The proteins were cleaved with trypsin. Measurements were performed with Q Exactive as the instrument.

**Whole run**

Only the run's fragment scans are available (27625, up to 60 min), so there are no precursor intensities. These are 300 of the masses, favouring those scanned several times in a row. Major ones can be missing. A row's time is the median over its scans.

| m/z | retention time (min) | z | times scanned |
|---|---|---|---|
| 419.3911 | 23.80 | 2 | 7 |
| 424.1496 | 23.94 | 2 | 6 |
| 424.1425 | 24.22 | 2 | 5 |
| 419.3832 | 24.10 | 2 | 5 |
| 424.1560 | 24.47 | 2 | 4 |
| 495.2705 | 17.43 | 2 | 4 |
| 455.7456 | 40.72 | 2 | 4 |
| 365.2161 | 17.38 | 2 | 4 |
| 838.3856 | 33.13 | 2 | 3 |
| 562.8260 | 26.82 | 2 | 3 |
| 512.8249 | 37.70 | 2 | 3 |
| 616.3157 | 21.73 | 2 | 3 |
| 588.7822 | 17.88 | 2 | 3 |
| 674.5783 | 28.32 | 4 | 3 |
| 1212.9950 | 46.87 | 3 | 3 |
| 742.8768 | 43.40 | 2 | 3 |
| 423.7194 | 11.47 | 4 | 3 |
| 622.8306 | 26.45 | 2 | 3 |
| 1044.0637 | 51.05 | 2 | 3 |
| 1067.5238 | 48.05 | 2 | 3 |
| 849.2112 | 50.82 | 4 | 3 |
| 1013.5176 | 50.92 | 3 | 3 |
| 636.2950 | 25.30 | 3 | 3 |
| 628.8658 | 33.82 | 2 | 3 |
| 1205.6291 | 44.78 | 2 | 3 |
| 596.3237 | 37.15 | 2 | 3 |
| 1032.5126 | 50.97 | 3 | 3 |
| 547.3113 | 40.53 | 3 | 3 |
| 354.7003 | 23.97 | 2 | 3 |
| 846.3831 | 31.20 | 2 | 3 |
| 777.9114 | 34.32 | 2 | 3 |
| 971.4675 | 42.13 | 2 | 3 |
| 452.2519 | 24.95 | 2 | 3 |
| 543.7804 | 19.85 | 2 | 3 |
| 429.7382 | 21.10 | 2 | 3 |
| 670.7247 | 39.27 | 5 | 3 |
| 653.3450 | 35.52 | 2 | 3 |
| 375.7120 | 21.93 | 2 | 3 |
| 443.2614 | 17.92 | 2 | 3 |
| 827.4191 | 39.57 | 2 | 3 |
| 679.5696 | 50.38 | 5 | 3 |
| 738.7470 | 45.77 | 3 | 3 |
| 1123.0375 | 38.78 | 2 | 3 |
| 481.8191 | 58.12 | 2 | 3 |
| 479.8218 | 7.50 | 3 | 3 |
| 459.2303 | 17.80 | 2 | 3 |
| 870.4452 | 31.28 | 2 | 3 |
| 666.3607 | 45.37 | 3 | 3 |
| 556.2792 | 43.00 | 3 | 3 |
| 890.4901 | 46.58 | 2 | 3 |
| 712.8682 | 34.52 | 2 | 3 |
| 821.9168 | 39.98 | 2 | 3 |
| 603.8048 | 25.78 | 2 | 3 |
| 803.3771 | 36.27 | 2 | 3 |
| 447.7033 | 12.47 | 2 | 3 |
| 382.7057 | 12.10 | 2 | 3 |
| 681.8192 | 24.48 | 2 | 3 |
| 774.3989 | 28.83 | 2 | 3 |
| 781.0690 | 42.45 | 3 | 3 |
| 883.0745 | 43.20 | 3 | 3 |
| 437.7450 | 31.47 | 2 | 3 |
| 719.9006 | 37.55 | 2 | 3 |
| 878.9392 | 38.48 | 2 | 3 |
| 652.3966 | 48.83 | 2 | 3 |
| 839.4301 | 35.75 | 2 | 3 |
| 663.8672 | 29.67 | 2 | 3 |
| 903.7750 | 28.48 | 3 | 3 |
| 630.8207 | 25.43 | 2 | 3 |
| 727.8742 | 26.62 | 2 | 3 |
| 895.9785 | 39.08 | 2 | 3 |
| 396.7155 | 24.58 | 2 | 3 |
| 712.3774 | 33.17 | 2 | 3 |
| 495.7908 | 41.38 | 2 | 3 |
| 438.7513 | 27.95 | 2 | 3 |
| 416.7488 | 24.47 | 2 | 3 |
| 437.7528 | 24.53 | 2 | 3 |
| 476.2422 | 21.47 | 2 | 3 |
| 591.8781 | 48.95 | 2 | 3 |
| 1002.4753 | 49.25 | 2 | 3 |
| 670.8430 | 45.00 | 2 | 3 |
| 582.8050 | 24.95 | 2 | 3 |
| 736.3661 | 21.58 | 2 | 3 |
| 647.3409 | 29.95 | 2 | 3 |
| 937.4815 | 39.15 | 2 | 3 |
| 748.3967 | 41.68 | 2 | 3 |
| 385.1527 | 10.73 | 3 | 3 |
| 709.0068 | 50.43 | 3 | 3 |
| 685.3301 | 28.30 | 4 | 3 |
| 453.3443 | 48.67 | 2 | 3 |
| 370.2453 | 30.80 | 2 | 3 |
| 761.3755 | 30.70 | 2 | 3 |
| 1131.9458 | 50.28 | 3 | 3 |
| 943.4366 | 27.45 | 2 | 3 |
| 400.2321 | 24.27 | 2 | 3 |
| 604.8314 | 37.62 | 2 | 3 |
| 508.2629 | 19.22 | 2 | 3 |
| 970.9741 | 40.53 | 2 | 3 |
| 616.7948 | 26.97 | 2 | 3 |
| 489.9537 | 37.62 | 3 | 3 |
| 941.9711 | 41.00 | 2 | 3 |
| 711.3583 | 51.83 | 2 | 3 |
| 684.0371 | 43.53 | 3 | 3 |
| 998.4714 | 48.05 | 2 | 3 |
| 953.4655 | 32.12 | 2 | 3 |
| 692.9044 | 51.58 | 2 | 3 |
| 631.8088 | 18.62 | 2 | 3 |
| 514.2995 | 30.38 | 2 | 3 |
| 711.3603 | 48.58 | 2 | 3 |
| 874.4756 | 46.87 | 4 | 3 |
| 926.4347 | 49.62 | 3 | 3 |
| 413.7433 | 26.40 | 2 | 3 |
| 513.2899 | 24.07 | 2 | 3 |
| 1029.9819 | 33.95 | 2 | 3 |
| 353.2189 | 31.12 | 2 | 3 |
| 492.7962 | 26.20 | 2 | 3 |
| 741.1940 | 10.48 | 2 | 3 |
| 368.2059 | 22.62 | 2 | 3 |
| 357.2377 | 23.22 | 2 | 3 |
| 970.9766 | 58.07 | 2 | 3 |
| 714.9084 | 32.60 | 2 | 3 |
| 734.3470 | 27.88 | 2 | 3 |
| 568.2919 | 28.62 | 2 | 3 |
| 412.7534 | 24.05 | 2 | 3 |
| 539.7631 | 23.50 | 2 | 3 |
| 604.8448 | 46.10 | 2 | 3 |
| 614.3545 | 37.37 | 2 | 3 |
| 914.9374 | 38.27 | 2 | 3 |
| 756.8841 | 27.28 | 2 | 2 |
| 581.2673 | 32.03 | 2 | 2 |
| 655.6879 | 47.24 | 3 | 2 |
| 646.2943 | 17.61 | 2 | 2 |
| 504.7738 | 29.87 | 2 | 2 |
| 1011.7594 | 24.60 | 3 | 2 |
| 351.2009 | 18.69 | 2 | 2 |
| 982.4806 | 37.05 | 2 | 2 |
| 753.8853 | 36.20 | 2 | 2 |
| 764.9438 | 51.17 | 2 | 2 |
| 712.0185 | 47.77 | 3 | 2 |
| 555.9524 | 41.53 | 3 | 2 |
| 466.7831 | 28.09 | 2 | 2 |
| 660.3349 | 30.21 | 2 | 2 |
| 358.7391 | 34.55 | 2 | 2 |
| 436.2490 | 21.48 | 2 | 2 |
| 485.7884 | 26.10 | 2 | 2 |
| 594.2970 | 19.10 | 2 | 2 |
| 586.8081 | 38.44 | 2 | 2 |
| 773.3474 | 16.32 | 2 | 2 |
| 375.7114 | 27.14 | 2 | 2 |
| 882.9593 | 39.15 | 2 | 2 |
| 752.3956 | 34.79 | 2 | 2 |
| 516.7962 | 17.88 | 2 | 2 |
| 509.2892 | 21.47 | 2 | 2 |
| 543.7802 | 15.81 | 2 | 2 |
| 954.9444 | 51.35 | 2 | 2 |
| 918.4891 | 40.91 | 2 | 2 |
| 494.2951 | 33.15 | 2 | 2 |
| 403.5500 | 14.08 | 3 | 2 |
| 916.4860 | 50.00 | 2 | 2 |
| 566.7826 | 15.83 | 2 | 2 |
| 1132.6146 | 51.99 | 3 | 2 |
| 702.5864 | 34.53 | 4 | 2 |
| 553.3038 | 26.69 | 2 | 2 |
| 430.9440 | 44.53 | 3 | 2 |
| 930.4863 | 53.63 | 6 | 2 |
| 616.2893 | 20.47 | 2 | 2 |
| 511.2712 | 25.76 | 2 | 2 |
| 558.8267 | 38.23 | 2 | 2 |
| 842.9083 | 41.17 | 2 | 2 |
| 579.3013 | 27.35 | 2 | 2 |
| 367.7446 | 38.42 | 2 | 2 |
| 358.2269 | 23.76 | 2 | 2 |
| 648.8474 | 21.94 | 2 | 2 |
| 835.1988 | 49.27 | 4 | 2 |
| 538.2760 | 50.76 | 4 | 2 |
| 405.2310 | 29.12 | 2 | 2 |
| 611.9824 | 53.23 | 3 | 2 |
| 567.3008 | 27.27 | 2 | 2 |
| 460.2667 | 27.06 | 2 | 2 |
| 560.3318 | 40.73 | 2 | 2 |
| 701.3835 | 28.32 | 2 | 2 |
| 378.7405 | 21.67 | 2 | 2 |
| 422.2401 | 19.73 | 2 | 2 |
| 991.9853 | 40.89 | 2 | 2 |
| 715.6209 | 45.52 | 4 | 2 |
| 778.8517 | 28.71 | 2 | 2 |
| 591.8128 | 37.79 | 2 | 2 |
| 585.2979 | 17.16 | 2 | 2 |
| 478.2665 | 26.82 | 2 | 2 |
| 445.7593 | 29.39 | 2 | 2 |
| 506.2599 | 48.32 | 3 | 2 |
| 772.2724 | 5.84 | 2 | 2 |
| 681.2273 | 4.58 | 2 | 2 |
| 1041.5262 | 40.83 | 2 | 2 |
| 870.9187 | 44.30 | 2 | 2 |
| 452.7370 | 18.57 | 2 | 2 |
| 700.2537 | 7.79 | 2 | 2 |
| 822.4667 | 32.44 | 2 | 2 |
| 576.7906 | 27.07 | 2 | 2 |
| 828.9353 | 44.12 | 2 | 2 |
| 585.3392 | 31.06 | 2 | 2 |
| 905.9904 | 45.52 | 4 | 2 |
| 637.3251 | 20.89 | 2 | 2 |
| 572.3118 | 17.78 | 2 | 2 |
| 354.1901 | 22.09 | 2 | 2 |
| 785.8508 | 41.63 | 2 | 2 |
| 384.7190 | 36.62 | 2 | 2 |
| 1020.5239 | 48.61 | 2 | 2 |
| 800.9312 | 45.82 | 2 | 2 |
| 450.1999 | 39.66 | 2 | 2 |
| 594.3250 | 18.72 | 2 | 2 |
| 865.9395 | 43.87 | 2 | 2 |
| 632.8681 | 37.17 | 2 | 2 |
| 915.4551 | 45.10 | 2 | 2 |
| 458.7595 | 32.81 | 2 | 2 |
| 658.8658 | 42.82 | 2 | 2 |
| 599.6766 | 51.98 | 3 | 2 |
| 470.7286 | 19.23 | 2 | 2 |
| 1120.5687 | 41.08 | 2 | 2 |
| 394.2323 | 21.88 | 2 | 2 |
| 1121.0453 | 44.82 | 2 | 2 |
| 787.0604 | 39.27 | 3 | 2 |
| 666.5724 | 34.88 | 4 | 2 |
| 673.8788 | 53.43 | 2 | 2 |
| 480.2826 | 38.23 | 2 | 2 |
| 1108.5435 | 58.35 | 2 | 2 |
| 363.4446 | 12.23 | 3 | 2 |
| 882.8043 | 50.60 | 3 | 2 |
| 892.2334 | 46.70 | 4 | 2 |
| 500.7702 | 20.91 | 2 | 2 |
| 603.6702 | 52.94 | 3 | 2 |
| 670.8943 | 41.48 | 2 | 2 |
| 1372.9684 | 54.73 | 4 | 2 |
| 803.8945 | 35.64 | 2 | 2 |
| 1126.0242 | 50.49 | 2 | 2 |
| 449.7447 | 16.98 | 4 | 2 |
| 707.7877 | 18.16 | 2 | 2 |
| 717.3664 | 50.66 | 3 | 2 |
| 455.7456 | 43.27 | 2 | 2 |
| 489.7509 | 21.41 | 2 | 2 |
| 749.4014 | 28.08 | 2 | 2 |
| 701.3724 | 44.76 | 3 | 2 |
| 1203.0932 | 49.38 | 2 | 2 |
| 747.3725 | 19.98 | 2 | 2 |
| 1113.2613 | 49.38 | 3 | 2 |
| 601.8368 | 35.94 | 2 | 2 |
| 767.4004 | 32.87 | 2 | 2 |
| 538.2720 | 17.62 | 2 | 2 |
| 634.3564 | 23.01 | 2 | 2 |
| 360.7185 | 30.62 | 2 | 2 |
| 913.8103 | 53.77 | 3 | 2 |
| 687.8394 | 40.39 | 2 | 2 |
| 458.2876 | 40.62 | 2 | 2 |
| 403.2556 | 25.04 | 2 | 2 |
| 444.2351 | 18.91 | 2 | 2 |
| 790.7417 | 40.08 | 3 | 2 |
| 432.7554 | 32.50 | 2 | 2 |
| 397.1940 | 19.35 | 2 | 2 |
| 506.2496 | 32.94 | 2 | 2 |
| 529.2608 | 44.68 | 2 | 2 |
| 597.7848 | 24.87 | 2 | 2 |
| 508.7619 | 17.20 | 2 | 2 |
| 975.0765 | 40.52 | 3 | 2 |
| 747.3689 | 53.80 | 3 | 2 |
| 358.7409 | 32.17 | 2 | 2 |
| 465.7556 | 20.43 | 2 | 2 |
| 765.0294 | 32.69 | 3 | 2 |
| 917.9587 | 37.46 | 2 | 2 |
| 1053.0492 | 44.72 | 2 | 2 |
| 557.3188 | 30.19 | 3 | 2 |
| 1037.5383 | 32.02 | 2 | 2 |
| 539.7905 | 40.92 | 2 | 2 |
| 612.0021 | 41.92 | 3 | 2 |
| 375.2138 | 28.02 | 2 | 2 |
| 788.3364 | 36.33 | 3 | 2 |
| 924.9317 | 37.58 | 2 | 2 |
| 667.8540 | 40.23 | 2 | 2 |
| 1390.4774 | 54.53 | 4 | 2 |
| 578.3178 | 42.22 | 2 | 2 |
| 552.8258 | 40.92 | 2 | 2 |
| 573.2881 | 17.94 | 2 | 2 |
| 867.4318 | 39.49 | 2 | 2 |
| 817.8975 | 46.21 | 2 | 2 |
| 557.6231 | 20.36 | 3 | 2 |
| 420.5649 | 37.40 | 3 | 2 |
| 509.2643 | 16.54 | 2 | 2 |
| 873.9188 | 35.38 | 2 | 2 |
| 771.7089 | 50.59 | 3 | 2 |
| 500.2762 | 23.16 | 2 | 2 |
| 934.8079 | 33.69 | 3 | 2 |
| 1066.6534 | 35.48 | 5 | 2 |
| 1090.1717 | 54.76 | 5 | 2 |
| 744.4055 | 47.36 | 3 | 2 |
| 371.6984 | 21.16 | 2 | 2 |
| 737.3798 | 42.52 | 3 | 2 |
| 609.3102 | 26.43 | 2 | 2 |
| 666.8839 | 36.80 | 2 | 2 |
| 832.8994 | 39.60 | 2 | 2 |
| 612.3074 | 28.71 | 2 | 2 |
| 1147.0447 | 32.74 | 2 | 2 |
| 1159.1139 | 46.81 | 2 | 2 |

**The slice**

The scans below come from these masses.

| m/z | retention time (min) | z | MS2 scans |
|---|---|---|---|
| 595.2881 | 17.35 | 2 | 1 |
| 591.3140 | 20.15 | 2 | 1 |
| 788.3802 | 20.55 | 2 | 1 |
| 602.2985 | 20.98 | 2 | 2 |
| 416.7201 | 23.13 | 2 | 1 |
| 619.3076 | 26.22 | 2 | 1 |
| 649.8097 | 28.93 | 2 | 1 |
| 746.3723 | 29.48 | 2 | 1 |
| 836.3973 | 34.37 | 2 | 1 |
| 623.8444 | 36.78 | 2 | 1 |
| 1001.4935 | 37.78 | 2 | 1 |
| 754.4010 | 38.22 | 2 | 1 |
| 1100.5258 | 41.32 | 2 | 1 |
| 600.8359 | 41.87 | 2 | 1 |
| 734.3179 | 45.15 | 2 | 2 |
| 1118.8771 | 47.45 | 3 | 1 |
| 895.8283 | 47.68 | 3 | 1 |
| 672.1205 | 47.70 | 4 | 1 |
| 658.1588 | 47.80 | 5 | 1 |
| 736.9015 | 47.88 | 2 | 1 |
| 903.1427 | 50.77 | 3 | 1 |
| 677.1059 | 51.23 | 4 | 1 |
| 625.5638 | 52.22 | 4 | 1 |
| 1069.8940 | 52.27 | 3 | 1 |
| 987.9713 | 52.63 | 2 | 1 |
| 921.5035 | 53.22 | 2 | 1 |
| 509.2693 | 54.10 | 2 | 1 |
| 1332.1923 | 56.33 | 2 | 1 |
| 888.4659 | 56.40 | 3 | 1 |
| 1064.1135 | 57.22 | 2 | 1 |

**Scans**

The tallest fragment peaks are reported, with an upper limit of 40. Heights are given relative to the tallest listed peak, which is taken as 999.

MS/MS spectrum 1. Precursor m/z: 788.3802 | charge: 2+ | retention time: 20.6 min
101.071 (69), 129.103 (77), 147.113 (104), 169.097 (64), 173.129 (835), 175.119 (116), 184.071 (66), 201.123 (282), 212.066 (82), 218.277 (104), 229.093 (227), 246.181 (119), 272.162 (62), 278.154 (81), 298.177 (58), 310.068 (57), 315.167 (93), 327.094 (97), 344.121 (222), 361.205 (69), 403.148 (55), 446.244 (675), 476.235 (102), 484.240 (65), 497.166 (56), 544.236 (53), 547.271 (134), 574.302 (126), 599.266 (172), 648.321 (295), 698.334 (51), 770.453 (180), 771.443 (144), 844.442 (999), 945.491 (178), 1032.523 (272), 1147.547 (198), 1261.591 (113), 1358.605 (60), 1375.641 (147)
Best candidate: TVNNDSTPVTADDVK
How sure: firm
Also possible: none found
Interpreted peaks: y1 (147.113), y2 (246.181), y3 (361.205), y4 (476.235), y5 (547.271), y6 (648.321), y8 (844.442), y9 (945.491), y10 (1032.523), y11 (1147.547), y12 (1261.591), y13 (1375.641), b2 (201.123), b3 (315.167), b5 (544.236), y1-H2O (129.103), y13-NH3 (1358.605), a2 (173.129), int NN (229.093), int VTA (272.162), int TPV (298.177), int NND (344.121), int TADD (403.148), int PVTAD (484.240), int PVTADD (599.266)

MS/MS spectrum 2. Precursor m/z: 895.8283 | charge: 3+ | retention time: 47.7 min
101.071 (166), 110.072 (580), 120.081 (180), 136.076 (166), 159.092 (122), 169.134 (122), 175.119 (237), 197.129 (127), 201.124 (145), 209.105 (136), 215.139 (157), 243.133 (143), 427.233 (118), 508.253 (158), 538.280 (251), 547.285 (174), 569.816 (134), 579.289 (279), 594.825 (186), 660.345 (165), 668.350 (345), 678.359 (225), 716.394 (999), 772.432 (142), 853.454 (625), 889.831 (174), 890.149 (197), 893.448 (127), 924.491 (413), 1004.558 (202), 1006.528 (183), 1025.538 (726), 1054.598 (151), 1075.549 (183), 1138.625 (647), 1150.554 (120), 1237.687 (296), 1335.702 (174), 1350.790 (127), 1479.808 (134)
Best candidate: ELQHAVSQLSIELVLTAHPTEITR
How sure: firm
Also possible: none found
Interpreted peaks: y1 (175.119), y6 (716.394), y7 (853.454), y7^2+ (427.233), y8 (924.491), y9 (1025.538), y10 (1138.625), y10^2+ (569.816), y11 (1237.687), y12 (1350.790), y13 (1479.808), y18^2+ (1004.558), y21^3+ (772.432), b2 (243.133), b4 (508.253), b5 (579.289), b6 (678.359), b8 (893.448), b9 (1006.528), b10^2+ (547.285), b12 (1335.702), b12^2+ (668.350), b6-H2O (660.345), b10-H2O (1075.549), b10-H2O^2+ (538.280), b11-H2O^2+ (594.825), a2 (215.139), parent-H2O^3+ (889.831), parent-NH3^3+ (890.149), int LS (201.124), int HA (209.105), imm Q (101.071), imm H (110.072)

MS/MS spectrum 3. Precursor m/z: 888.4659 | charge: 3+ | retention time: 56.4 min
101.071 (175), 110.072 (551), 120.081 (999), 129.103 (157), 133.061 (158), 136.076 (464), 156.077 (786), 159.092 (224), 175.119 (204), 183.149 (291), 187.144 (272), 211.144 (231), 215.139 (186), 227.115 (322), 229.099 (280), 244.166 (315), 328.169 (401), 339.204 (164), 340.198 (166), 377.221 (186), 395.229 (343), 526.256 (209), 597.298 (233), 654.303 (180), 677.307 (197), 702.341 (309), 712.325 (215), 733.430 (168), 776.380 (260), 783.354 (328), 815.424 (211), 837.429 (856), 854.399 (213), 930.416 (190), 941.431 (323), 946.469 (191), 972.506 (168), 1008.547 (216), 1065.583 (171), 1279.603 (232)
Best candidate: TLPMVWYVPPLSPIQSAADAGELAH
How sure: good
Also possible: none found
Interpreted peaks: y1 (156.077), y2 (227.115), y3 (340.198), y5 (526.256), y6 (597.298), y7 (712.325), y8 (783.354), y9 (854.399), y10 (941.431), y17^2+ (837.429), b2 (215.139), b8-H2O (972.506), a2 (187.144), int LP-CO (183.149), int LP (211.144), int PM (229.099), int PMV (328.169), int PIQ (339.204), int PPLS (395.229), int PMVWY (677.307), int PMVWYV (776.380), imm Q (101.071), imm H (110.072), imm Y (136.076), imm W (159.092)

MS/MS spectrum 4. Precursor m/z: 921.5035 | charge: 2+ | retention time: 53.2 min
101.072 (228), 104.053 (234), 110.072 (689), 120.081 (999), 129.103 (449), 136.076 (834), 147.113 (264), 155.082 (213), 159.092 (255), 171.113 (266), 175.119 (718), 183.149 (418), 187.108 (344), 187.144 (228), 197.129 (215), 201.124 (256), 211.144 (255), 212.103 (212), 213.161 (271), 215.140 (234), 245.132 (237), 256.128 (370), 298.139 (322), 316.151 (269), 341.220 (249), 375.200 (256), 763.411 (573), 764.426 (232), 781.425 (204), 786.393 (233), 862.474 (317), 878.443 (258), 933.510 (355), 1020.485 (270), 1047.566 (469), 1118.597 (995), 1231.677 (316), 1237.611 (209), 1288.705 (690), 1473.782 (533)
Best candidate: TGPLGQGIANAVGFAIAER
How sure: firm
Also possible: none found
Interpreted peaks: y1 (175.119), y3 (375.200), y7 (763.411), y8 (862.474), y9 (933.510), y10 (1047.566), y11 (1118.597), y12 (1231.677), y13 (1288.705), y15 (1473.782), b3 (256.128), int GP (155.082), int LG (171.113), int PL-CO (183.149), int PL (211.144), imm Q (101.072), imm F (120.081)

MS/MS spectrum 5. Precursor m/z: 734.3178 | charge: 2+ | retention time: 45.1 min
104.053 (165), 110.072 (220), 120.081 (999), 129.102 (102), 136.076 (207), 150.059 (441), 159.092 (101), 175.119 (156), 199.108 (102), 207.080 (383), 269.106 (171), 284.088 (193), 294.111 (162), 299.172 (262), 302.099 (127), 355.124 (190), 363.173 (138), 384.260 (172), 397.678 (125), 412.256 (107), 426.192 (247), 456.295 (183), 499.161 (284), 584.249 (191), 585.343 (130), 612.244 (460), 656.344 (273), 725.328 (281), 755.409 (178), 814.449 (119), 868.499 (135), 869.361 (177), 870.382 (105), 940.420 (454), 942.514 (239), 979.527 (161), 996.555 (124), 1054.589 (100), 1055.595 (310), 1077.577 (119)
Best candidate: HMDDIISGAFSSGM
How sure: firm
Also possible: none found
Interpreted peaks: y1 (150.059), y2 (207.080), y3 (294.111), b2 (269.106), b4 (499.161), b5 (612.244), b6 (725.328), b9 (940.420), b7-H2O^2+ (397.678), b8-H2O^2+ (426.192), a5 (584.249), imm M (104.053), imm H (110.072), imm F (120.081)

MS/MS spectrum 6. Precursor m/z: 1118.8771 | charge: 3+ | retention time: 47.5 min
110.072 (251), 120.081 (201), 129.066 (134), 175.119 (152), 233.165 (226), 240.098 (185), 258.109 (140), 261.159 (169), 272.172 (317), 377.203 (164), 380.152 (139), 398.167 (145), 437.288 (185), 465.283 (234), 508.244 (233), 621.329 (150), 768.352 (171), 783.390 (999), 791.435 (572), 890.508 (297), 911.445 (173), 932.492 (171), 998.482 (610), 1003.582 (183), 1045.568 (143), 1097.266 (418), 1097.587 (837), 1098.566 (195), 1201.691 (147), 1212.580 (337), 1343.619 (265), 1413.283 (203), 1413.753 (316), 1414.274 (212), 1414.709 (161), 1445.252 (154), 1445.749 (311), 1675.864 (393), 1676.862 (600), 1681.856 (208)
Best candidate: FLTSGQWQPHATVATLSNAMDVSQPNNWPR via the M+1 peak
How sure: fair
Also possible: FLTSGQWQPHATVATLSN[Deamidated]AMDVSQPNNWPR (speculative)
Interpreted peaks for the leading candidate: y1 (175.119), y2 (272.172), y6 (783.390), y7 (911.445), y8 (998.482), y10 (1212.580), y11 (1343.619), b2 (261.159), a2 (233.165), imm H (110.072), imm F (120.081)

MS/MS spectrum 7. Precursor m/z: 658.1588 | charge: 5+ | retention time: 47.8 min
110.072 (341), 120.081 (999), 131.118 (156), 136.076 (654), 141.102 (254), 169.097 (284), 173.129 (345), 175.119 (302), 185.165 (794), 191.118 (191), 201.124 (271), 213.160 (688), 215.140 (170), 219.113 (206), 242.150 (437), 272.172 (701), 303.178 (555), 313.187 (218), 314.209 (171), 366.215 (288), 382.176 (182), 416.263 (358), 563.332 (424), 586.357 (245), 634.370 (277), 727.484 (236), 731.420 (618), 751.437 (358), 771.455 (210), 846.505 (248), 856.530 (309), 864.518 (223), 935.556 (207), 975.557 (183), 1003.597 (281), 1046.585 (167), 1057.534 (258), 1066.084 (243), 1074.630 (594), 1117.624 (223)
Best candidate: VLTPAFVQHYPNQVINIHHSFLPAFIGAR
How sure: good
Also possible: none found
Interpreted peaks: y1 (175.119), y3 (303.178), y4 (416.263), y5 (563.332), y6 (634.370), y7 (731.420), y7^2+ (366.215), y19^2+ (1066.084), b2 (213.160), b3 (314.209), a2 (185.165), int PA-CO (141.102), int PA (169.097), int AF-CO (191.118), int LT (215.140), int AF (219.113), int IGA (242.150), imm H (110.072), imm F (120.081), imm Y (136.076)

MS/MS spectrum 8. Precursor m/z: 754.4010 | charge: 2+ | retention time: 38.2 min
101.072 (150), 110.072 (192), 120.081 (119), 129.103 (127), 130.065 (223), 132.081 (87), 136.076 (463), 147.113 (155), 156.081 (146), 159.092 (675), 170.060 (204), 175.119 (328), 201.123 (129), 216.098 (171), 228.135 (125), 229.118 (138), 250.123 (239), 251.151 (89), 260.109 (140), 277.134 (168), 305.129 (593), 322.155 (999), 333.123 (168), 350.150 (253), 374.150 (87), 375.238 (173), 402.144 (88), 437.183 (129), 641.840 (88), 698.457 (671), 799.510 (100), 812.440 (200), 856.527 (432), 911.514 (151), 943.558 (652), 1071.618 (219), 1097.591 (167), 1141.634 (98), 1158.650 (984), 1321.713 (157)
Best candidate: WYSQSGTPLLTVR
How sure: tentative
Also possible: WYSQSGTPILTVR (tentative)
Interpreted peaks for the leading candidate: y1 (175.119), y3 (375.238), y6 (698.457), y7 (799.510), y8 (856.527), y9 (943.558), y10 (1071.618), y11 (1158.650), y12 (1321.713), b2 (350.150), b3 (437.183), y11-NH3 (1141.634), a2 (322.155), int TV (201.123), int SQ (216.098), imm Q (101.072), imm Y (136.076), imm W (159.092)

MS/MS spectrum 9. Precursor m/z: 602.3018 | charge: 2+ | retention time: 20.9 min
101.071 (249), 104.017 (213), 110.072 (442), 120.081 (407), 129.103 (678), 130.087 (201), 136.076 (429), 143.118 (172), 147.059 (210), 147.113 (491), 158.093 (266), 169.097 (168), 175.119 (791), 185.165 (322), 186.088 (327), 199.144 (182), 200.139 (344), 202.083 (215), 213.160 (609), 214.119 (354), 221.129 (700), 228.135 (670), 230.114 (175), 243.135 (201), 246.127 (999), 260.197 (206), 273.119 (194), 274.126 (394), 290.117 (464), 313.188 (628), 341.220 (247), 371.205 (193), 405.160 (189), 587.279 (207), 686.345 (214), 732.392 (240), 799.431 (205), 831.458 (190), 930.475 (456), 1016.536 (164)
Best candidate: C[Propionamide]VMLVTDHSK
How sure: good
Also possible: none found
Interpreted peaks: y1 (147.113), y3 (371.205), y5 (587.279), y6 (686.345), y7 (799.431), y8 (930.475), b2 (274.126), b3 (405.160), y1-H2O (129.103), y1-NH3 (130.087), a1 (147.059), a2 (246.127), imm H (110.072)

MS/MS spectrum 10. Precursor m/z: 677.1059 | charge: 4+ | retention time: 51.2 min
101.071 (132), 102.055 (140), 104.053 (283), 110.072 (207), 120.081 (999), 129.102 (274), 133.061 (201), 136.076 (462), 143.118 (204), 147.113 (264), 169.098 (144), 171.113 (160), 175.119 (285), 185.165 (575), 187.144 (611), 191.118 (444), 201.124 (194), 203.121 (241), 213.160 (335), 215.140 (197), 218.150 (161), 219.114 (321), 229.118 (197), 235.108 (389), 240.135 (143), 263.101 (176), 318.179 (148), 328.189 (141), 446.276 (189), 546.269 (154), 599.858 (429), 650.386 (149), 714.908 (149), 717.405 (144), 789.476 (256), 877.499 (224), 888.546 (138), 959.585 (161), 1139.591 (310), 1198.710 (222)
Best candidate: AFDESIEVGVMVETPAAAVIAHHLAK
How sure: good
Also possible: none found
Interpreted peaks: y1 (147.113), y2 (218.150), y7 (789.476), y8 (888.546), y9 (959.585), y12 (1198.710), y12^2+ (599.858), y13^2+ (650.386), y14^2+ (714.908), b2 (219.114), y1-H2O (129.102), y2-NH3 (201.124), a2 (191.118), int AV-CO (143.118), int PA (169.098), int AV (171.113), int VI-CO (185.165), int VI (213.160), int EV (229.118), int PAA (240.135), imm E (102.055), imm M (104.053), imm H (110.072), imm F (120.081)

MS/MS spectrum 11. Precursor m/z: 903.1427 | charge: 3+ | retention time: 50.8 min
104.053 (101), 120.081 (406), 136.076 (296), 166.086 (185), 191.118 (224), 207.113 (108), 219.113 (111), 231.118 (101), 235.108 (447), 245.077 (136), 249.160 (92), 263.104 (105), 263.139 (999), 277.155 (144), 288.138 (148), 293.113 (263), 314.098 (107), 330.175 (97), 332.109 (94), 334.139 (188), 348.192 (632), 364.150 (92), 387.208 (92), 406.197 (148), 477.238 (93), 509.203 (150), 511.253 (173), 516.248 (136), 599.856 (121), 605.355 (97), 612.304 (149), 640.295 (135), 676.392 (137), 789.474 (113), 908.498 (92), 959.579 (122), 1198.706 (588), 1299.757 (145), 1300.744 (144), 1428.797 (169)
Best candidate: AFDESIEVGVMVETPAAAVIAHHLAK via the M+2 peak
How sure: good
Also possible: none found
Interpreted peaks: y5 (605.355), y6 (676.392), y7 (789.474), y9 (959.579), y12 (1198.706), y12^2+ (599.856), y13 (1299.757), y14 (1428.797), b2 (219.113), b3 (334.139), a2 (191.118), int GVM (288.138), int DES-H2O (314.098), int DES (332.109), int VGVM (387.208), imm M (104.053), imm F (120.081)

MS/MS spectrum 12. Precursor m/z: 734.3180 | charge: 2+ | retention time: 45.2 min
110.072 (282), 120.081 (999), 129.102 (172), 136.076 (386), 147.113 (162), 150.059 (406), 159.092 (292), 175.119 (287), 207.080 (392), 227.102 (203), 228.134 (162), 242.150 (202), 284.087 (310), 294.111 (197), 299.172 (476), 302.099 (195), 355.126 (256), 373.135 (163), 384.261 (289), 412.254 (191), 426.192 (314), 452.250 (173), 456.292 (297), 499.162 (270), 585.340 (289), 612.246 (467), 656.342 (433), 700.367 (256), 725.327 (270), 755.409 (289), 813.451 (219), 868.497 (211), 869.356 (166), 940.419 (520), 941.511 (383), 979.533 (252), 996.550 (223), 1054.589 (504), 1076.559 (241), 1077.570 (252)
The same precursor as scan 5 and at about the same time. The peaks in common include scan 5's b4, b5, b6, b9, y1, y2 and y3.
Best candidate: HMDDIISGAFSSGM
How sure: firm
Also possible: none found
Interpreted peaks: y1 (150.059), y2 (207.080), y3 (294.111), b4 (499.162), b5 (612.246), b6 (725.327), b9 (940.419), b8-H2O^2+ (426.192), imm H (110.072), imm F (120.081)

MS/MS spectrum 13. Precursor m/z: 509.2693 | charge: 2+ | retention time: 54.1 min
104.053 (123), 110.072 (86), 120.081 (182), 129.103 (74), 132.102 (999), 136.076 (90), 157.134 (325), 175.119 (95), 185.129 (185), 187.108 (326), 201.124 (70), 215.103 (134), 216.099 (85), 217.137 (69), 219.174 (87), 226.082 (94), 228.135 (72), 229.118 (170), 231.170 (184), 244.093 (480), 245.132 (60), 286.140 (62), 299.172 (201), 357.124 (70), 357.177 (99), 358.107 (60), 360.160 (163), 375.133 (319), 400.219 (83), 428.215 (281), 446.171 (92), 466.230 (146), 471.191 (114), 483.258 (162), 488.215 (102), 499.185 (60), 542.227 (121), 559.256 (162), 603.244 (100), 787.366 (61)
Best candidate: ALNEMLDVL
How sure: firm
Also possible: none found
Interpreted peaks: y1 (132.102), y2 (231.170), b2 (185.129), b3 (299.172), b4 (428.215), b5 (559.256), b7 (787.366), b5-NH3 (542.227), a2 (157.134), a4 (400.219), int DV-CO (187.108), int LD-CO (201.124), int DV (215.103), int NE-CO (216.099), int ML-CO (217.137), int NE-H2O (226.082), int LN (228.135), int LD (229.118), int NE (244.093), int ML (245.132), int NEM-H2O (357.124), int LNE (357.177), int MLD (360.160), int NEM (375.133), int LNEM (488.215), imm M (104.053)

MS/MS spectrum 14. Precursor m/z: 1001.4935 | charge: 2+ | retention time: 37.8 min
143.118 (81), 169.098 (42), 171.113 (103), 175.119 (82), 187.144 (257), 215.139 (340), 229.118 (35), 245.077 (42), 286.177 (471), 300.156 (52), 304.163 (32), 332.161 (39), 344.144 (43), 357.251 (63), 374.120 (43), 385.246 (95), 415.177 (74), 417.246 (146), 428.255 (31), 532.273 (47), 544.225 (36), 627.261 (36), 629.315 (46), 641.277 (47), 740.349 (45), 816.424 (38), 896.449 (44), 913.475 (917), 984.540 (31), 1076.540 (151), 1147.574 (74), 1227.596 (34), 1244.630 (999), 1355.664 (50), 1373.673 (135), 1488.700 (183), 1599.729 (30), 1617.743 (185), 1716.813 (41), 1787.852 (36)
Best candidate: TIAVEDEPAYPGNLDLER
How sure: firm
Also possible: none found
Interpreted peaks: y1 (175.119), y2 (304.163), y3 (417.246), y4 (532.273), y7 (816.424), y8 (913.475), y9 (1076.540), y10 (1147.574), y11 (1244.630), y12 (1373.673), y13 (1488.700), y14 (1617.743), y15 (1716.813), y16 (1787.852), b2 (215.139), b3 (286.177), b4 (385.246), b6 (629.315), y8-NH3 (896.449), y11-NH3 (1227.596), y12-H2O (1355.664), y14-H2O (1599.729), b7-H2O (740.349), a2 (187.144), a4 (357.251), int AV-CO (143.118), int PA (169.098), int AV (171.113), int VE (229.118), int ED (245.077), int AVE (300.156), int PAY (332.161), int VED (344.144), int EDE (374.120)

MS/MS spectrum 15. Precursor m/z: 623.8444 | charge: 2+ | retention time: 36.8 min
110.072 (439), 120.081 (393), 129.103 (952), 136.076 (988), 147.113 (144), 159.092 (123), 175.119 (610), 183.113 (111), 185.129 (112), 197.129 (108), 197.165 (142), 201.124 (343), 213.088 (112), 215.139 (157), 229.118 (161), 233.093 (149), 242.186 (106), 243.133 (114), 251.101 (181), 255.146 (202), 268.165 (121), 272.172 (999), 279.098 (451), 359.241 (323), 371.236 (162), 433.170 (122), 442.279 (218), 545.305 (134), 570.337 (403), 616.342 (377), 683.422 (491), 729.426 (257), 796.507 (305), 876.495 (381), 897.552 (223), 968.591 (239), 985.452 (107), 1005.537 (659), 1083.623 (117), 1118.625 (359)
Best candidate: YDATLLQAVPR
How sure: firm
Also possible: none found
Interpreted peaks: y1 (175.119), y2 (272.172), y4 (442.279), y5 (570.337), y6 (683.422), y7 (796.507), y8 (897.552), y9 (968.591), y10 (1083.623), b2 (279.098), y2-NH3 (255.146), b4-H2O (433.170), a2 (251.101), int VP (197.129), int TL (215.139), int AVP (268.165), imm Y (136.076)

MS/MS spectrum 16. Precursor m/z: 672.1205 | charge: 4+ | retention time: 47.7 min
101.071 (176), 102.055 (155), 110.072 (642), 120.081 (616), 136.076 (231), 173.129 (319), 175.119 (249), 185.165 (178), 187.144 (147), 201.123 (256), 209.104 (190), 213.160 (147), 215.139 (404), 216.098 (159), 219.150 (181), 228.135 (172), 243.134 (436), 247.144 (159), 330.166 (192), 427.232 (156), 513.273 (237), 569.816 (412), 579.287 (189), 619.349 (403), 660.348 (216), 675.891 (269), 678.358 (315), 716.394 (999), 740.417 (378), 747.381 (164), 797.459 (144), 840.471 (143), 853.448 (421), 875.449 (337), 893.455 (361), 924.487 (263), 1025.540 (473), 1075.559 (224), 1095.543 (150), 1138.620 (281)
Same neutral mass as scan 2, in a different charge state and at about the same time. Shared peaks include scan 2's y1, y6, y7, y7^2+, y8, y9, y10 and y10^2+.
Best candidate: ELQHAVSQLSIELVLTAHPTEITR
How sure: firm
Also possible: none found
Interpreted peaks: y1 (175.119), y5 (619.349), y6 (716.394), y7 (853.448), y7^2+ (427.232), y8 (924.487), y9 (1025.540), y9^2+ (513.273), y10 (1138.620), y10^2+ (569.816), y12^2+ (675.891), y13^2+ (740.417), y15^2+ (840.471), b2 (243.134), b5 (579.287), b6 (678.358), b8 (893.455), b6-H2O (660.348), b7-H2O (747.381), b10-H2O (1075.559), a1 (102.055), a2 (215.139), int LS-CO (173.129), int LV-CO (185.165), int LS (201.123), int HA (209.104), int LV (213.160), int SQ (216.098), int SIE (330.166), imm Q (101.071), imm H (110.072)

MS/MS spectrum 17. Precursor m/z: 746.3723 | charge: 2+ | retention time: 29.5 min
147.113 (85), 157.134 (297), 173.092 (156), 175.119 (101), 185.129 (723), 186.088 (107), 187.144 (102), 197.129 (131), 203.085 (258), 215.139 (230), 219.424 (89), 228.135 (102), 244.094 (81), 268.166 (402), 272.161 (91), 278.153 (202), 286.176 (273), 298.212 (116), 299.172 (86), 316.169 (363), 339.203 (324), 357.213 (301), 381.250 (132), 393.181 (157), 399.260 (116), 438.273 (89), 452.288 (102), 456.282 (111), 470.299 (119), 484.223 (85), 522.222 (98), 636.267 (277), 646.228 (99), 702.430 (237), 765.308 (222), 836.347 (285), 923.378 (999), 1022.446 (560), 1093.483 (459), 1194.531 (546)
Best candidate: LAITAVSAENEDMK
How sure: firm
Also possible: none found
Interpreted peaks: y1 (147.113), y2 (278.153), y3 (393.181), y4 (522.222), y5 (636.267), y6 (765.308), y7 (836.347), y8 (923.378), y9 (1022.446), y10 (1093.483), y11 (1194.531), b2 (185.129), b3 (298.212), b4 (399.260), b5 (470.299), b4-H2O (381.250), b5-H2O (452.288), a2 (157.134), int TA (173.092), int IT-CO (187.144), int IT-H2O (197.129), int IT (215.139), int EN (244.094), int AIT-H2O (268.166), int TAV (272.161), int AIT (286.176), int AITA (357.213)

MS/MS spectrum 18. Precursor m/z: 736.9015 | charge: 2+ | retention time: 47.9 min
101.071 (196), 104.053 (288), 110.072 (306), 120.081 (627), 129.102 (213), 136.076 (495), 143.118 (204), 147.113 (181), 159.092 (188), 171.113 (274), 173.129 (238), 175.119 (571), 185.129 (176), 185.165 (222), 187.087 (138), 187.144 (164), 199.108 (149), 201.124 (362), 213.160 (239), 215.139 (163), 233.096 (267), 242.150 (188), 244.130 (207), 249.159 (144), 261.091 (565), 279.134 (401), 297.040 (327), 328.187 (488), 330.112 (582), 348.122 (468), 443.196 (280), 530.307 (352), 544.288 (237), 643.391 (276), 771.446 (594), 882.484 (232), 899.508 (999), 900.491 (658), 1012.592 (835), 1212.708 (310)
Best candidate: MESIIQQINQLR
How sure: firm
Also possible: none found
Interpreted peaks: y1 (175.119), y4 (530.307), y5 (643.391), y6 (771.446), y7 (899.508), y8 (1012.592), y10 (1212.708), b2 (261.091), b3 (348.122), y7-NH3 (882.484), b3-H2O (330.112), b4-H2O (443.196), a2 (233.096), int SI-CO (173.129), int SI (201.124), int IQ (242.150), imm Q (101.071), imm M (104.053)

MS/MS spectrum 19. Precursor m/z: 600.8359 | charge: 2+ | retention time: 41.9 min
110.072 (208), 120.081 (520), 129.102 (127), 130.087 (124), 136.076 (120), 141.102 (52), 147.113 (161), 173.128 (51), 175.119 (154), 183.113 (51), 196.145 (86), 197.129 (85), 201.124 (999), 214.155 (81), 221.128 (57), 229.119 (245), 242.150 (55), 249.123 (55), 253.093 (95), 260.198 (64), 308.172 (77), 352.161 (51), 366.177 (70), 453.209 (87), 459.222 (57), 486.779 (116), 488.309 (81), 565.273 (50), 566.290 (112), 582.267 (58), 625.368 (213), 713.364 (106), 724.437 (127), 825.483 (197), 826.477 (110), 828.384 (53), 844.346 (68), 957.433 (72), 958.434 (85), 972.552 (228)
Best candidate: DIFTVHDILK
How sure: firm
Also possible: none found
Interpreted peaks: y1 (147.113), y2 (260.198), y4 (488.309), y5 (625.368), y6 (724.437), y7 (825.483), y8 (972.552), y8^2+ (486.779), b2 (229.119), b6 (713.364), b7 (828.384), y1-H2O (129.102), y1-NH3 (130.087), b4-H2O (459.222), a2 (201.124), int FT-CO (221.128), int FT (249.123), int HD (253.093), int VHD (352.161), int HDI (366.177), int TVHD (453.209), imm H (110.072), imm F (120.081)

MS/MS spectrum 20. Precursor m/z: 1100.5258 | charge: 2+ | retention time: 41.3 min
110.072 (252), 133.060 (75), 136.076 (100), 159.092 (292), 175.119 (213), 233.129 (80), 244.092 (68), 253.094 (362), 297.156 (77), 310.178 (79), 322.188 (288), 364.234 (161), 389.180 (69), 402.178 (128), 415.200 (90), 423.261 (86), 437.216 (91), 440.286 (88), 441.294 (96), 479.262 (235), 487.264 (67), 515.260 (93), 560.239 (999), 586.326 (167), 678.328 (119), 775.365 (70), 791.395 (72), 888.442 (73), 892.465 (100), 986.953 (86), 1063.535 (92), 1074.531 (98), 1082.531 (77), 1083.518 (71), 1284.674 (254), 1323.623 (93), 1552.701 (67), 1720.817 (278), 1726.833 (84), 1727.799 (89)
Best candidate: AGDSADVNNAPIWLQVNGSDR via the M+1 peak
How sure: fair
Also possible: AGDSADVNN[Deamidated]APIWLQVNGSDR (speculative); AGDSADVN[Deamidated]NAPIWLQVNGSDR (speculative)
Interpreted peaks for the leading candidate: y1 (175.119), y7 (775.365), y8 (888.442), y9 (1074.531), y11 (1284.674), b3 (244.092), imm W (159.092)

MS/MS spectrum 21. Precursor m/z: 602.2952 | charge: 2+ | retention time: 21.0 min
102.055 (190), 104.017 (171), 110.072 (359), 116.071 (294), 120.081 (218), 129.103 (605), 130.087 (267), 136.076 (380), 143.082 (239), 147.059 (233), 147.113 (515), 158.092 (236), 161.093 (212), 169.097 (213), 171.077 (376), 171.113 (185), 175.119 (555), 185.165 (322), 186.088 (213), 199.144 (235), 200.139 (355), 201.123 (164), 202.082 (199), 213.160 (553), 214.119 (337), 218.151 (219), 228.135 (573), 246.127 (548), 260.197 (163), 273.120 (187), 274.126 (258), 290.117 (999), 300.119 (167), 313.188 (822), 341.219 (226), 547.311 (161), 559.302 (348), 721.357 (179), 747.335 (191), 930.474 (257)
Same precursor as scan 9 and at about the same time. The peaks in common include that scan's b2, y1 and y8.
Best candidate: C[Propionamide]VMLVTDHSK
How sure: tentative
Also possible: none found
Interpreted peaks: y1 (147.113), y8 (930.474), b2 (274.126), y1-H2O (129.103), y1-NH3 (130.087), a1 (147.059), a2 (246.127), imm H (110.072)

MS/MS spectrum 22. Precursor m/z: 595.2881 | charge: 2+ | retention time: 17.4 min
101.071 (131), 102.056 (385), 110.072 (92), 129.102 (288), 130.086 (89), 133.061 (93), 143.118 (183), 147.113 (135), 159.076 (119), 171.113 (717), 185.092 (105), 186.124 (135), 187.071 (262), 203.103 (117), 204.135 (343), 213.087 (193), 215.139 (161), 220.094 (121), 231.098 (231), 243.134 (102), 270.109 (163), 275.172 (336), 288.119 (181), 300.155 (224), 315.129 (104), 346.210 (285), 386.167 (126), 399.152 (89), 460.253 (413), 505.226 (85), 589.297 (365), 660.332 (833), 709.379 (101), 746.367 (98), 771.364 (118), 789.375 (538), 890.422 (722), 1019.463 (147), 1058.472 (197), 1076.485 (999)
Best candidate: IGETEAENAAGK
How sure: firm
Also possible: none found
Interpreted peaks: y1 (147.113), y2 (204.135), y3 (275.172), y4 (346.210), y5 (460.253), y6 (589.297), y7 (660.332), y8 (789.375), y9 (890.422), y10 (1019.463), y11 (1076.485), b2 (171.113), b3 (300.155), y1-H2O (129.102), y1-NH3 (130.086), y2-H2O (186.124), y8-H2O (771.364), y11-H2O (1058.472), a2 (143.118), int GE-CO (159.076), int GE (187.071), int ET-CO (203.103), int ET-H2O (213.087), int ET (231.098), int GET-H2O (270.109), int GET (288.119), int AEN (315.129), int AENA (386.167), imm E (102.056)

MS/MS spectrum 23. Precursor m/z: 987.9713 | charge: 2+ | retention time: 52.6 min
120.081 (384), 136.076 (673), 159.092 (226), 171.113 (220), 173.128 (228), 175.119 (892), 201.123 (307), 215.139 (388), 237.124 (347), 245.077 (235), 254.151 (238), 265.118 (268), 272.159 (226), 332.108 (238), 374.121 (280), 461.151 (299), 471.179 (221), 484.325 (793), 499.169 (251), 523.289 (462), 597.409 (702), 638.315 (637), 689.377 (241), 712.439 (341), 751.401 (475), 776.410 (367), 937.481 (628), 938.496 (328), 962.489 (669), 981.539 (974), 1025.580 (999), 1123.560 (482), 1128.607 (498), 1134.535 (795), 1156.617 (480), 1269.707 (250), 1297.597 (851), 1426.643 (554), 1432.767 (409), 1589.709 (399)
Best candidate: LGLTYEYGDWSGTGLWR via the M+1 peak
How sure: good
Also possible: none found
Interpreted peaks: y1 (175.119), y6 (689.377), y7 (776.410), y8 (962.489), y10 (1134.535), y11 (1297.597), y12 (1426.643), y13 (1589.709), b2 (171.113), imm Y (136.076), imm W (159.092)

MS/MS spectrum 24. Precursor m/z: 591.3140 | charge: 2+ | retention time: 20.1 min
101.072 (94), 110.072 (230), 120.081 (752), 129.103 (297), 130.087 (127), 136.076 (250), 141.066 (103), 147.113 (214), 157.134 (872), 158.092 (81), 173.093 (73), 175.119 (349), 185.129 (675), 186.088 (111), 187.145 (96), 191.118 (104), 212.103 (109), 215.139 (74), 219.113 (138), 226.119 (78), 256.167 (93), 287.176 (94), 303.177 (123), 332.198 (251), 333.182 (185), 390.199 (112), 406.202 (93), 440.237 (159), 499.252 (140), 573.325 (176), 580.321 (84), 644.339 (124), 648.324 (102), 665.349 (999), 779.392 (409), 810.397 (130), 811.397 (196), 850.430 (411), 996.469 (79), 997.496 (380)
Best candidate: ALFANPQHQR
How sure: firm
Also possible: none found
Interpreted peaks: y1 (175.119), y2 (303.177), y3 (440.237), y5 (665.349), y5^2+ (333.182), y6 (779.392), y6^2+ (390.199), y7 (850.430), y8 (997.496), y8^2+ (499.252), b2 (185.129), b3 (332.198), y1-NH3 (158.092), y5-NH3 (648.324), a2 (157.134), int AN (186.088), int FA-CO (191.118), int NP (212.103), int FA (219.113), int PQ (226.119), imm Q (101.072), imm H (110.072), imm F (120.081)

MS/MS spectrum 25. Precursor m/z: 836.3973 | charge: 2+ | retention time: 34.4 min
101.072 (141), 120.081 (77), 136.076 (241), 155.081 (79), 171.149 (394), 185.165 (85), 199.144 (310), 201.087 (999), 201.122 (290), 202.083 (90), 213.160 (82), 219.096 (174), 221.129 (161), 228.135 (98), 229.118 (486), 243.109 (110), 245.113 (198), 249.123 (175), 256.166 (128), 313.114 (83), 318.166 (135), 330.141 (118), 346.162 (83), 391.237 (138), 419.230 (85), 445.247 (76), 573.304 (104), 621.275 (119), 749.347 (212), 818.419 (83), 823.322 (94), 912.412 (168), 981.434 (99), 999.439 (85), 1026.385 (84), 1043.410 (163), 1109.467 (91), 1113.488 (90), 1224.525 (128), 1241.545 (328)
Best candidate: VVGYSQDYSNQIVEA
How sure: firm
Also possible: none found
Interpreted peaks: y2 (219.096), y3 (318.166), b2 (199.144), b3 (256.166), b4 (419.230), b7 (749.347), b8 (912.412), b9 (999.439), b10 (1113.488), b11 (1241.545), y2-H2O (201.087), b9-H2O (981.434), b11-NH3 (1224.525), a2 (171.149), a4 (391.237), int IV-CO (185.165), int VE-CO (201.122), int SN (202.083), int IV (213.160), int VE (229.118), int NQ (243.109), int SNQ (330.141), imm Q (101.072), imm Y (136.076)

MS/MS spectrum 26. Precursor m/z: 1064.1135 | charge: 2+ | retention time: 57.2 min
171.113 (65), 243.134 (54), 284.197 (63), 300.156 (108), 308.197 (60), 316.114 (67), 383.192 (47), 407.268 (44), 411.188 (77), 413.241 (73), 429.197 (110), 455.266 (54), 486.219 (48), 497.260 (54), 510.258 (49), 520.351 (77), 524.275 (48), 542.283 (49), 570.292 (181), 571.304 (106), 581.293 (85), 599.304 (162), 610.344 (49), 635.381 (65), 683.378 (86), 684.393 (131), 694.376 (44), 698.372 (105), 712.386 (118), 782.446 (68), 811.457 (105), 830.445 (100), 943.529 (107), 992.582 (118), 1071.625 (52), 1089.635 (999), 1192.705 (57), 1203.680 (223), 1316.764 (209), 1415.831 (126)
Best candidate: LGIEEGLVLNPPLFDLFLK
How sure: firm
Also possible: none found
Interpreted peaks: y3 (407.268), y4 (520.351), y5 (635.381), y6 (782.446), y8 (992.582), y9 (1089.635), y10 (1203.680), y11 (1316.764), y12 (1415.831), b2 (171.113), b3 (284.197), b4 (413.241), b5 (542.283), b6 (599.304), b7 (712.386), b8 (811.457), y9-H2O (1071.625), b5-H2O (524.275), b6-H2O (581.293), b7-H2O (694.376), a7 (684.393), int IE (243.134), int GIE (300.156), int PPL (308.197), int EEG (316.114), int GIEE (429.197), int PPLF (455.266), int PPLFD (570.292), int PPLFDL (683.378)

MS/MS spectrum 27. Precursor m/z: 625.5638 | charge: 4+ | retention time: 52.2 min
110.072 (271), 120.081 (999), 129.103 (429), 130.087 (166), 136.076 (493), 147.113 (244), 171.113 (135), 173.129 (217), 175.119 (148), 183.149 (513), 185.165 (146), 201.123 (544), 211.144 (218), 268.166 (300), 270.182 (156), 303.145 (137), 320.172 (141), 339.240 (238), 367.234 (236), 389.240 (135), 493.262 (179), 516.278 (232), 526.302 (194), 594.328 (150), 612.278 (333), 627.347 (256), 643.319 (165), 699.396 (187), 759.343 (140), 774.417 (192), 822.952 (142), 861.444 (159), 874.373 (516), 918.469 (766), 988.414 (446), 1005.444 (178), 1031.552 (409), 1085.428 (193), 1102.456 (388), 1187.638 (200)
Best candidate: YRYEFDNNPLGVIGSFTHLEK
How sure: firm
Also possible: none found
Interpreted peaks: y1 (147.113), y3 (389.240), y4 (526.302), y5 (627.347), y6 (774.417), y7 (861.444), y8 (918.469), y9 (1031.552), y9^2+ (516.278), y11 (1187.638), y11^2+ (594.328), y13^2+ (699.396), b2 (320.172), b4 (612.278), b5 (759.343), b6 (874.373), b7 (988.414), b8 (1102.456), y1-H2O (129.103), y1-NH3 (130.087), b2-NH3 (303.145), b8-NH3 (1085.428), int LG (171.113), int PL-CO (183.149), int PL (211.144), int PLG (268.166), int LGV (270.182), int PLGV (367.234), imm H (110.072), imm F (120.081), imm Y (136.076)

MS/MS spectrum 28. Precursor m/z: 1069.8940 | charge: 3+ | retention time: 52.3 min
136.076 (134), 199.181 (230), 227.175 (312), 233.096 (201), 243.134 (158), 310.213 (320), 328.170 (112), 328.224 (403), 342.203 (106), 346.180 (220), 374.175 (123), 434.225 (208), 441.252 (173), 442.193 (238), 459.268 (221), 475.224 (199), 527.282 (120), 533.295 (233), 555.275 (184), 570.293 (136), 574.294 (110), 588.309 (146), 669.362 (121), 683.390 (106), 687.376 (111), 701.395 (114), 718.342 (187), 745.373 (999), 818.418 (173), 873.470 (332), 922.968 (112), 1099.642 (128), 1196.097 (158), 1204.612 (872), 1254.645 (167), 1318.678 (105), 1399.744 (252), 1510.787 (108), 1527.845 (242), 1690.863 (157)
Best candidate: LLTMIEVPTGGELYYQGQDLLKPDVSAEK
How sure: good
Also possible: none found
Interpreted peaks: y4 (434.225), y5 (533.295), y7 (745.373), y8 (873.470), y10 (1099.642), y13 (1399.744), y15 (1690.863), y22^2+ (1204.612), y24^2+ (1318.678), b2 (227.175), b3 (328.224), b4 (459.268), b6 (701.395), y14-NH3 (1510.787), y22-NH3^2+ (1196.097), b3-H2O (310.213), b4-H2O (441.252), b6-H2O (683.390), a2 (199.181), int TM (233.096), int IE (243.134), int LTM-H2O (328.170), int IEV (342.203), int LTM (346.180), int MIE (374.175), int PTGGE (442.193), int TMIE (475.224), int PTGGEL (555.275), imm Y (136.076)

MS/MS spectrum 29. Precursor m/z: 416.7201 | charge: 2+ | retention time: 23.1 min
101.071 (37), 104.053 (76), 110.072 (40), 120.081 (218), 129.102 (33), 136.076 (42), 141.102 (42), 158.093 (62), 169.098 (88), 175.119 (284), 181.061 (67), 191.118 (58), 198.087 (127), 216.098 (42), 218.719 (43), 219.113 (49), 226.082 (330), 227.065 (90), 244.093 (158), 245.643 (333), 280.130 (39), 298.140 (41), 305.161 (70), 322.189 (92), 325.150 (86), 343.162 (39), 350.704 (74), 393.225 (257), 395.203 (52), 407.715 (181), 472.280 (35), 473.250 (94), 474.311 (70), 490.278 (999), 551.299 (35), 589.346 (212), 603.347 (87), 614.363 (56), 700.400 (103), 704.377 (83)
Best candidate: QDVPAFR
How sure: firm
Also possible: none found
Interpreted peaks: y1 (175.119), y2 (322.189), y3 (393.225), y4 (490.278), y4^2+ (245.643), y5 (589.346), y6 (704.377), b2 (244.093), b3 (343.162), y1-NH3 (158.093), y2-NH3 (305.161), y4-NH3 (473.250), b2-H2O (226.082), b2-NH3 (227.065), b3-H2O (325.150), a1 (101.071), a2 (216.098), parent-H2O^2+ (407.715), int PA-CO (141.102), int PA (169.098), int AF-CO (191.118), int AF (219.113), imm F (120.081)

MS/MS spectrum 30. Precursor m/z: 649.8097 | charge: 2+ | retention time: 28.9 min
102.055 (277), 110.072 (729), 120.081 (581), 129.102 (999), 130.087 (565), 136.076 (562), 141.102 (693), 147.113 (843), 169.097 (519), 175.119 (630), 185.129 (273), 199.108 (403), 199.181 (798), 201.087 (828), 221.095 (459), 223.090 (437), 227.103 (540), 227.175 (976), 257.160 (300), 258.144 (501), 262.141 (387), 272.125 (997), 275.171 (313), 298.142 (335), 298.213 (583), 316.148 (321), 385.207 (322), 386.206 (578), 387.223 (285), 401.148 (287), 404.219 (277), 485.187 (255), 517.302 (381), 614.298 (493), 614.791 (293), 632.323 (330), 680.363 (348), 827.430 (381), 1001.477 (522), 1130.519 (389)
Best candidate: APEC[Propionamide]FYIEQK
How sure: firm
Also possible: none found
Interpreted peaks: y1 (147.113), y2 (275.171), y3 (404.219), y4 (517.302), y5 (680.363), y6 (827.430), y7 (1001.477), y8 (1130.519), b2 (169.097), b3 (298.142), y1-H2O (129.102), y1-NH3 (130.087), y2-H2O (257.160), y2-NH3 (258.144), y3-H2O (386.206), a2 (141.102), int PE-CO (199.108), int PE (227.103), int PEC[Propionamide] (401.148), int C[Propionamide]FY (485.187), imm E (102.055), imm F (120.081), imm Y (136.076)

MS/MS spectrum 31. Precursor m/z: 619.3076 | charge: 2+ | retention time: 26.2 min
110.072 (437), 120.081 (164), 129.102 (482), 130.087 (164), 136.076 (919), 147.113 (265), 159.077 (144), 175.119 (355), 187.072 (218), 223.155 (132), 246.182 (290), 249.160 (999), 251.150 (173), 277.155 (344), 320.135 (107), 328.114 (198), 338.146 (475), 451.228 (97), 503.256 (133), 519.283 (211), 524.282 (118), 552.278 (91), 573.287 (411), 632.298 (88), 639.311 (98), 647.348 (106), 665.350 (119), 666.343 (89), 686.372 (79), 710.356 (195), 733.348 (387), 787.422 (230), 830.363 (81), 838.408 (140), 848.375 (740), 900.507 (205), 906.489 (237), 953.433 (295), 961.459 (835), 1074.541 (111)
Best candidate: YLLDTEQAER
How sure: tentative
Also possible: YLIDTEQAER (tentative)
Interpreted peaks for the leading candidate: y1 (175.119), y4 (503.256), y5 (632.298), y6 (733.348), y7 (848.375), y8 (961.459), y9 (1074.541), b2 (277.155), y7-H2O (830.363), a2 (249.160), imm Y (136.076)
Probably mixed in: AEHLTLPDDVK, charge 2, m/z 619.33; its peaks: y1 (147.113), y2 (246.182), b3 (338.146), b4 (451.228), b5 (552.278), y5 (573.287), y6 (686.372), y7 (787.422), y8 (900.507)

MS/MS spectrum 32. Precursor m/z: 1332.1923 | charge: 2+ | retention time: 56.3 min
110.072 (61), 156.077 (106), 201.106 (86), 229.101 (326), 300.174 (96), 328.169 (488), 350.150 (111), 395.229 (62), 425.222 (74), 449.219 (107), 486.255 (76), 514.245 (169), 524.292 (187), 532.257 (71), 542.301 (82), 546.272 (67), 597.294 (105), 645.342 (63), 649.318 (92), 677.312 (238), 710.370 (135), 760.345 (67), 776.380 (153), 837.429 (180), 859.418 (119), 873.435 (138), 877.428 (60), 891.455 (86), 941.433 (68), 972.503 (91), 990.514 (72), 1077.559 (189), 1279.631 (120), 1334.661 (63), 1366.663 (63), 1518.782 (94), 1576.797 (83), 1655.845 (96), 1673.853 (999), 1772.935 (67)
Same neutral mass as scan 3, in a different charge state and at about the same time. The peaks in common include that scan's y1, y6, y10 and y17^2+.
Best candidate: TLPMVWYVPPLSPIQSAADAGELAH
How sure: good
Also possible: none found
Interpreted peaks: y1 (156.077), y6 (597.294), y10 (941.433), y13 (1279.631), y14 (1366.663), y16 (1576.797), y17 (1673.853), y17^2+ (837.429), y18 (1772.935), b5 (542.301), b8 (990.514), y17-H2O (1655.845), b4-H2O (425.222), b5-H2O (524.292), b6-H2O (710.370), b7-H2O (873.435), b8-H2O (972.503), int PM-CO (201.106), int PM (229.101), int PMV (328.169), int WY (350.150), int PPLS (395.229), int VWY (449.219), int PMVW (514.245), int WYVP (546.272), int PMVWY (677.312), int PMVWYV (776.380), imm H (110.072)

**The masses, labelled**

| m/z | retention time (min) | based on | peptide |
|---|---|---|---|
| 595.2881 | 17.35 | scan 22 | IGETEAENAAGK |
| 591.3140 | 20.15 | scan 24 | ALFANPQHQR |
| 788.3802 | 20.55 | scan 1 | TVNNDSTPVTADDVK |
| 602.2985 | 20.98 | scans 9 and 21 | C[Propionamide]VMLVTDHSK |
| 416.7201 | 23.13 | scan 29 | QDVPAFR |
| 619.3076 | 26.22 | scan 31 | YLLDTEQAER (I or L uncertain) |
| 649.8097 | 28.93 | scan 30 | APEC[Propionamide]FYIEQK |
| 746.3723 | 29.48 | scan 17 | LAITAVSAENEDMK |
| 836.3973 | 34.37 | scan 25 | VVGYSQDYSNQIVEA |
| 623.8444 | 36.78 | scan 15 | YDATLLQAVPR |
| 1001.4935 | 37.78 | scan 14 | TIAVEDEPAYPGNLDLER |
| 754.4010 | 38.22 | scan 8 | WYSQSGTPLLTVR (I or L uncertain) |
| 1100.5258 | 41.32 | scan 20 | AGDSADVNNAPIWLQVNGSDR via the M+1 peak (uncertain) |
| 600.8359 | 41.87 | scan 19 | DIFTVHDILK |
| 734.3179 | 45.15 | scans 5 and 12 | HMDDIISGAFSSGM |
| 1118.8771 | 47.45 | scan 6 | FLTSGQWQPHATVATLSNAMDVSQPNNWPR via the M+1 peak (uncertain) |
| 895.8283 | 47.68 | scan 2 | ELQHAVSQLSIELVLTAHPTEITR |
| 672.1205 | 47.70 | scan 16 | ELQHAVSQLSIELVLTAHPTEITR |
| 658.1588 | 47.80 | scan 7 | VLTPAFVQHYPNQVINIHHSFLPAFIGAR |
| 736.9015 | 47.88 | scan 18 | MESIIQQINQLR |
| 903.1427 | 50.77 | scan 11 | AFDESIEVGVMVETPAAAVIAHHLAK via the M+2 peak |
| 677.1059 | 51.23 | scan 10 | AFDESIEVGVMVETPAAAVIAHHLAK |
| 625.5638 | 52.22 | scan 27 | YRYEFDNNPLGVIGSFTHLEK |
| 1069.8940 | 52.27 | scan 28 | LLTMIEVPTGGELYYQGQDLLKPDVSAEK |
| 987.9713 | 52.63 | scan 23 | LGLTYEYGDWSGTGLWR via the M+1 peak |
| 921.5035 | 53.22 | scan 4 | TGPLGQGIANAVGFAIAER |
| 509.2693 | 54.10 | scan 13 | ALNEMLDVL |
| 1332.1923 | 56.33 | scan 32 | TLPMVWYVPPLSPIQSAADAGELAH |
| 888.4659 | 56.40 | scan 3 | TLPMVWYVPPLSPIQSAADAGELAH |
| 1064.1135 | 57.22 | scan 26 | LGIEEGLVLNPPLFDLFLK |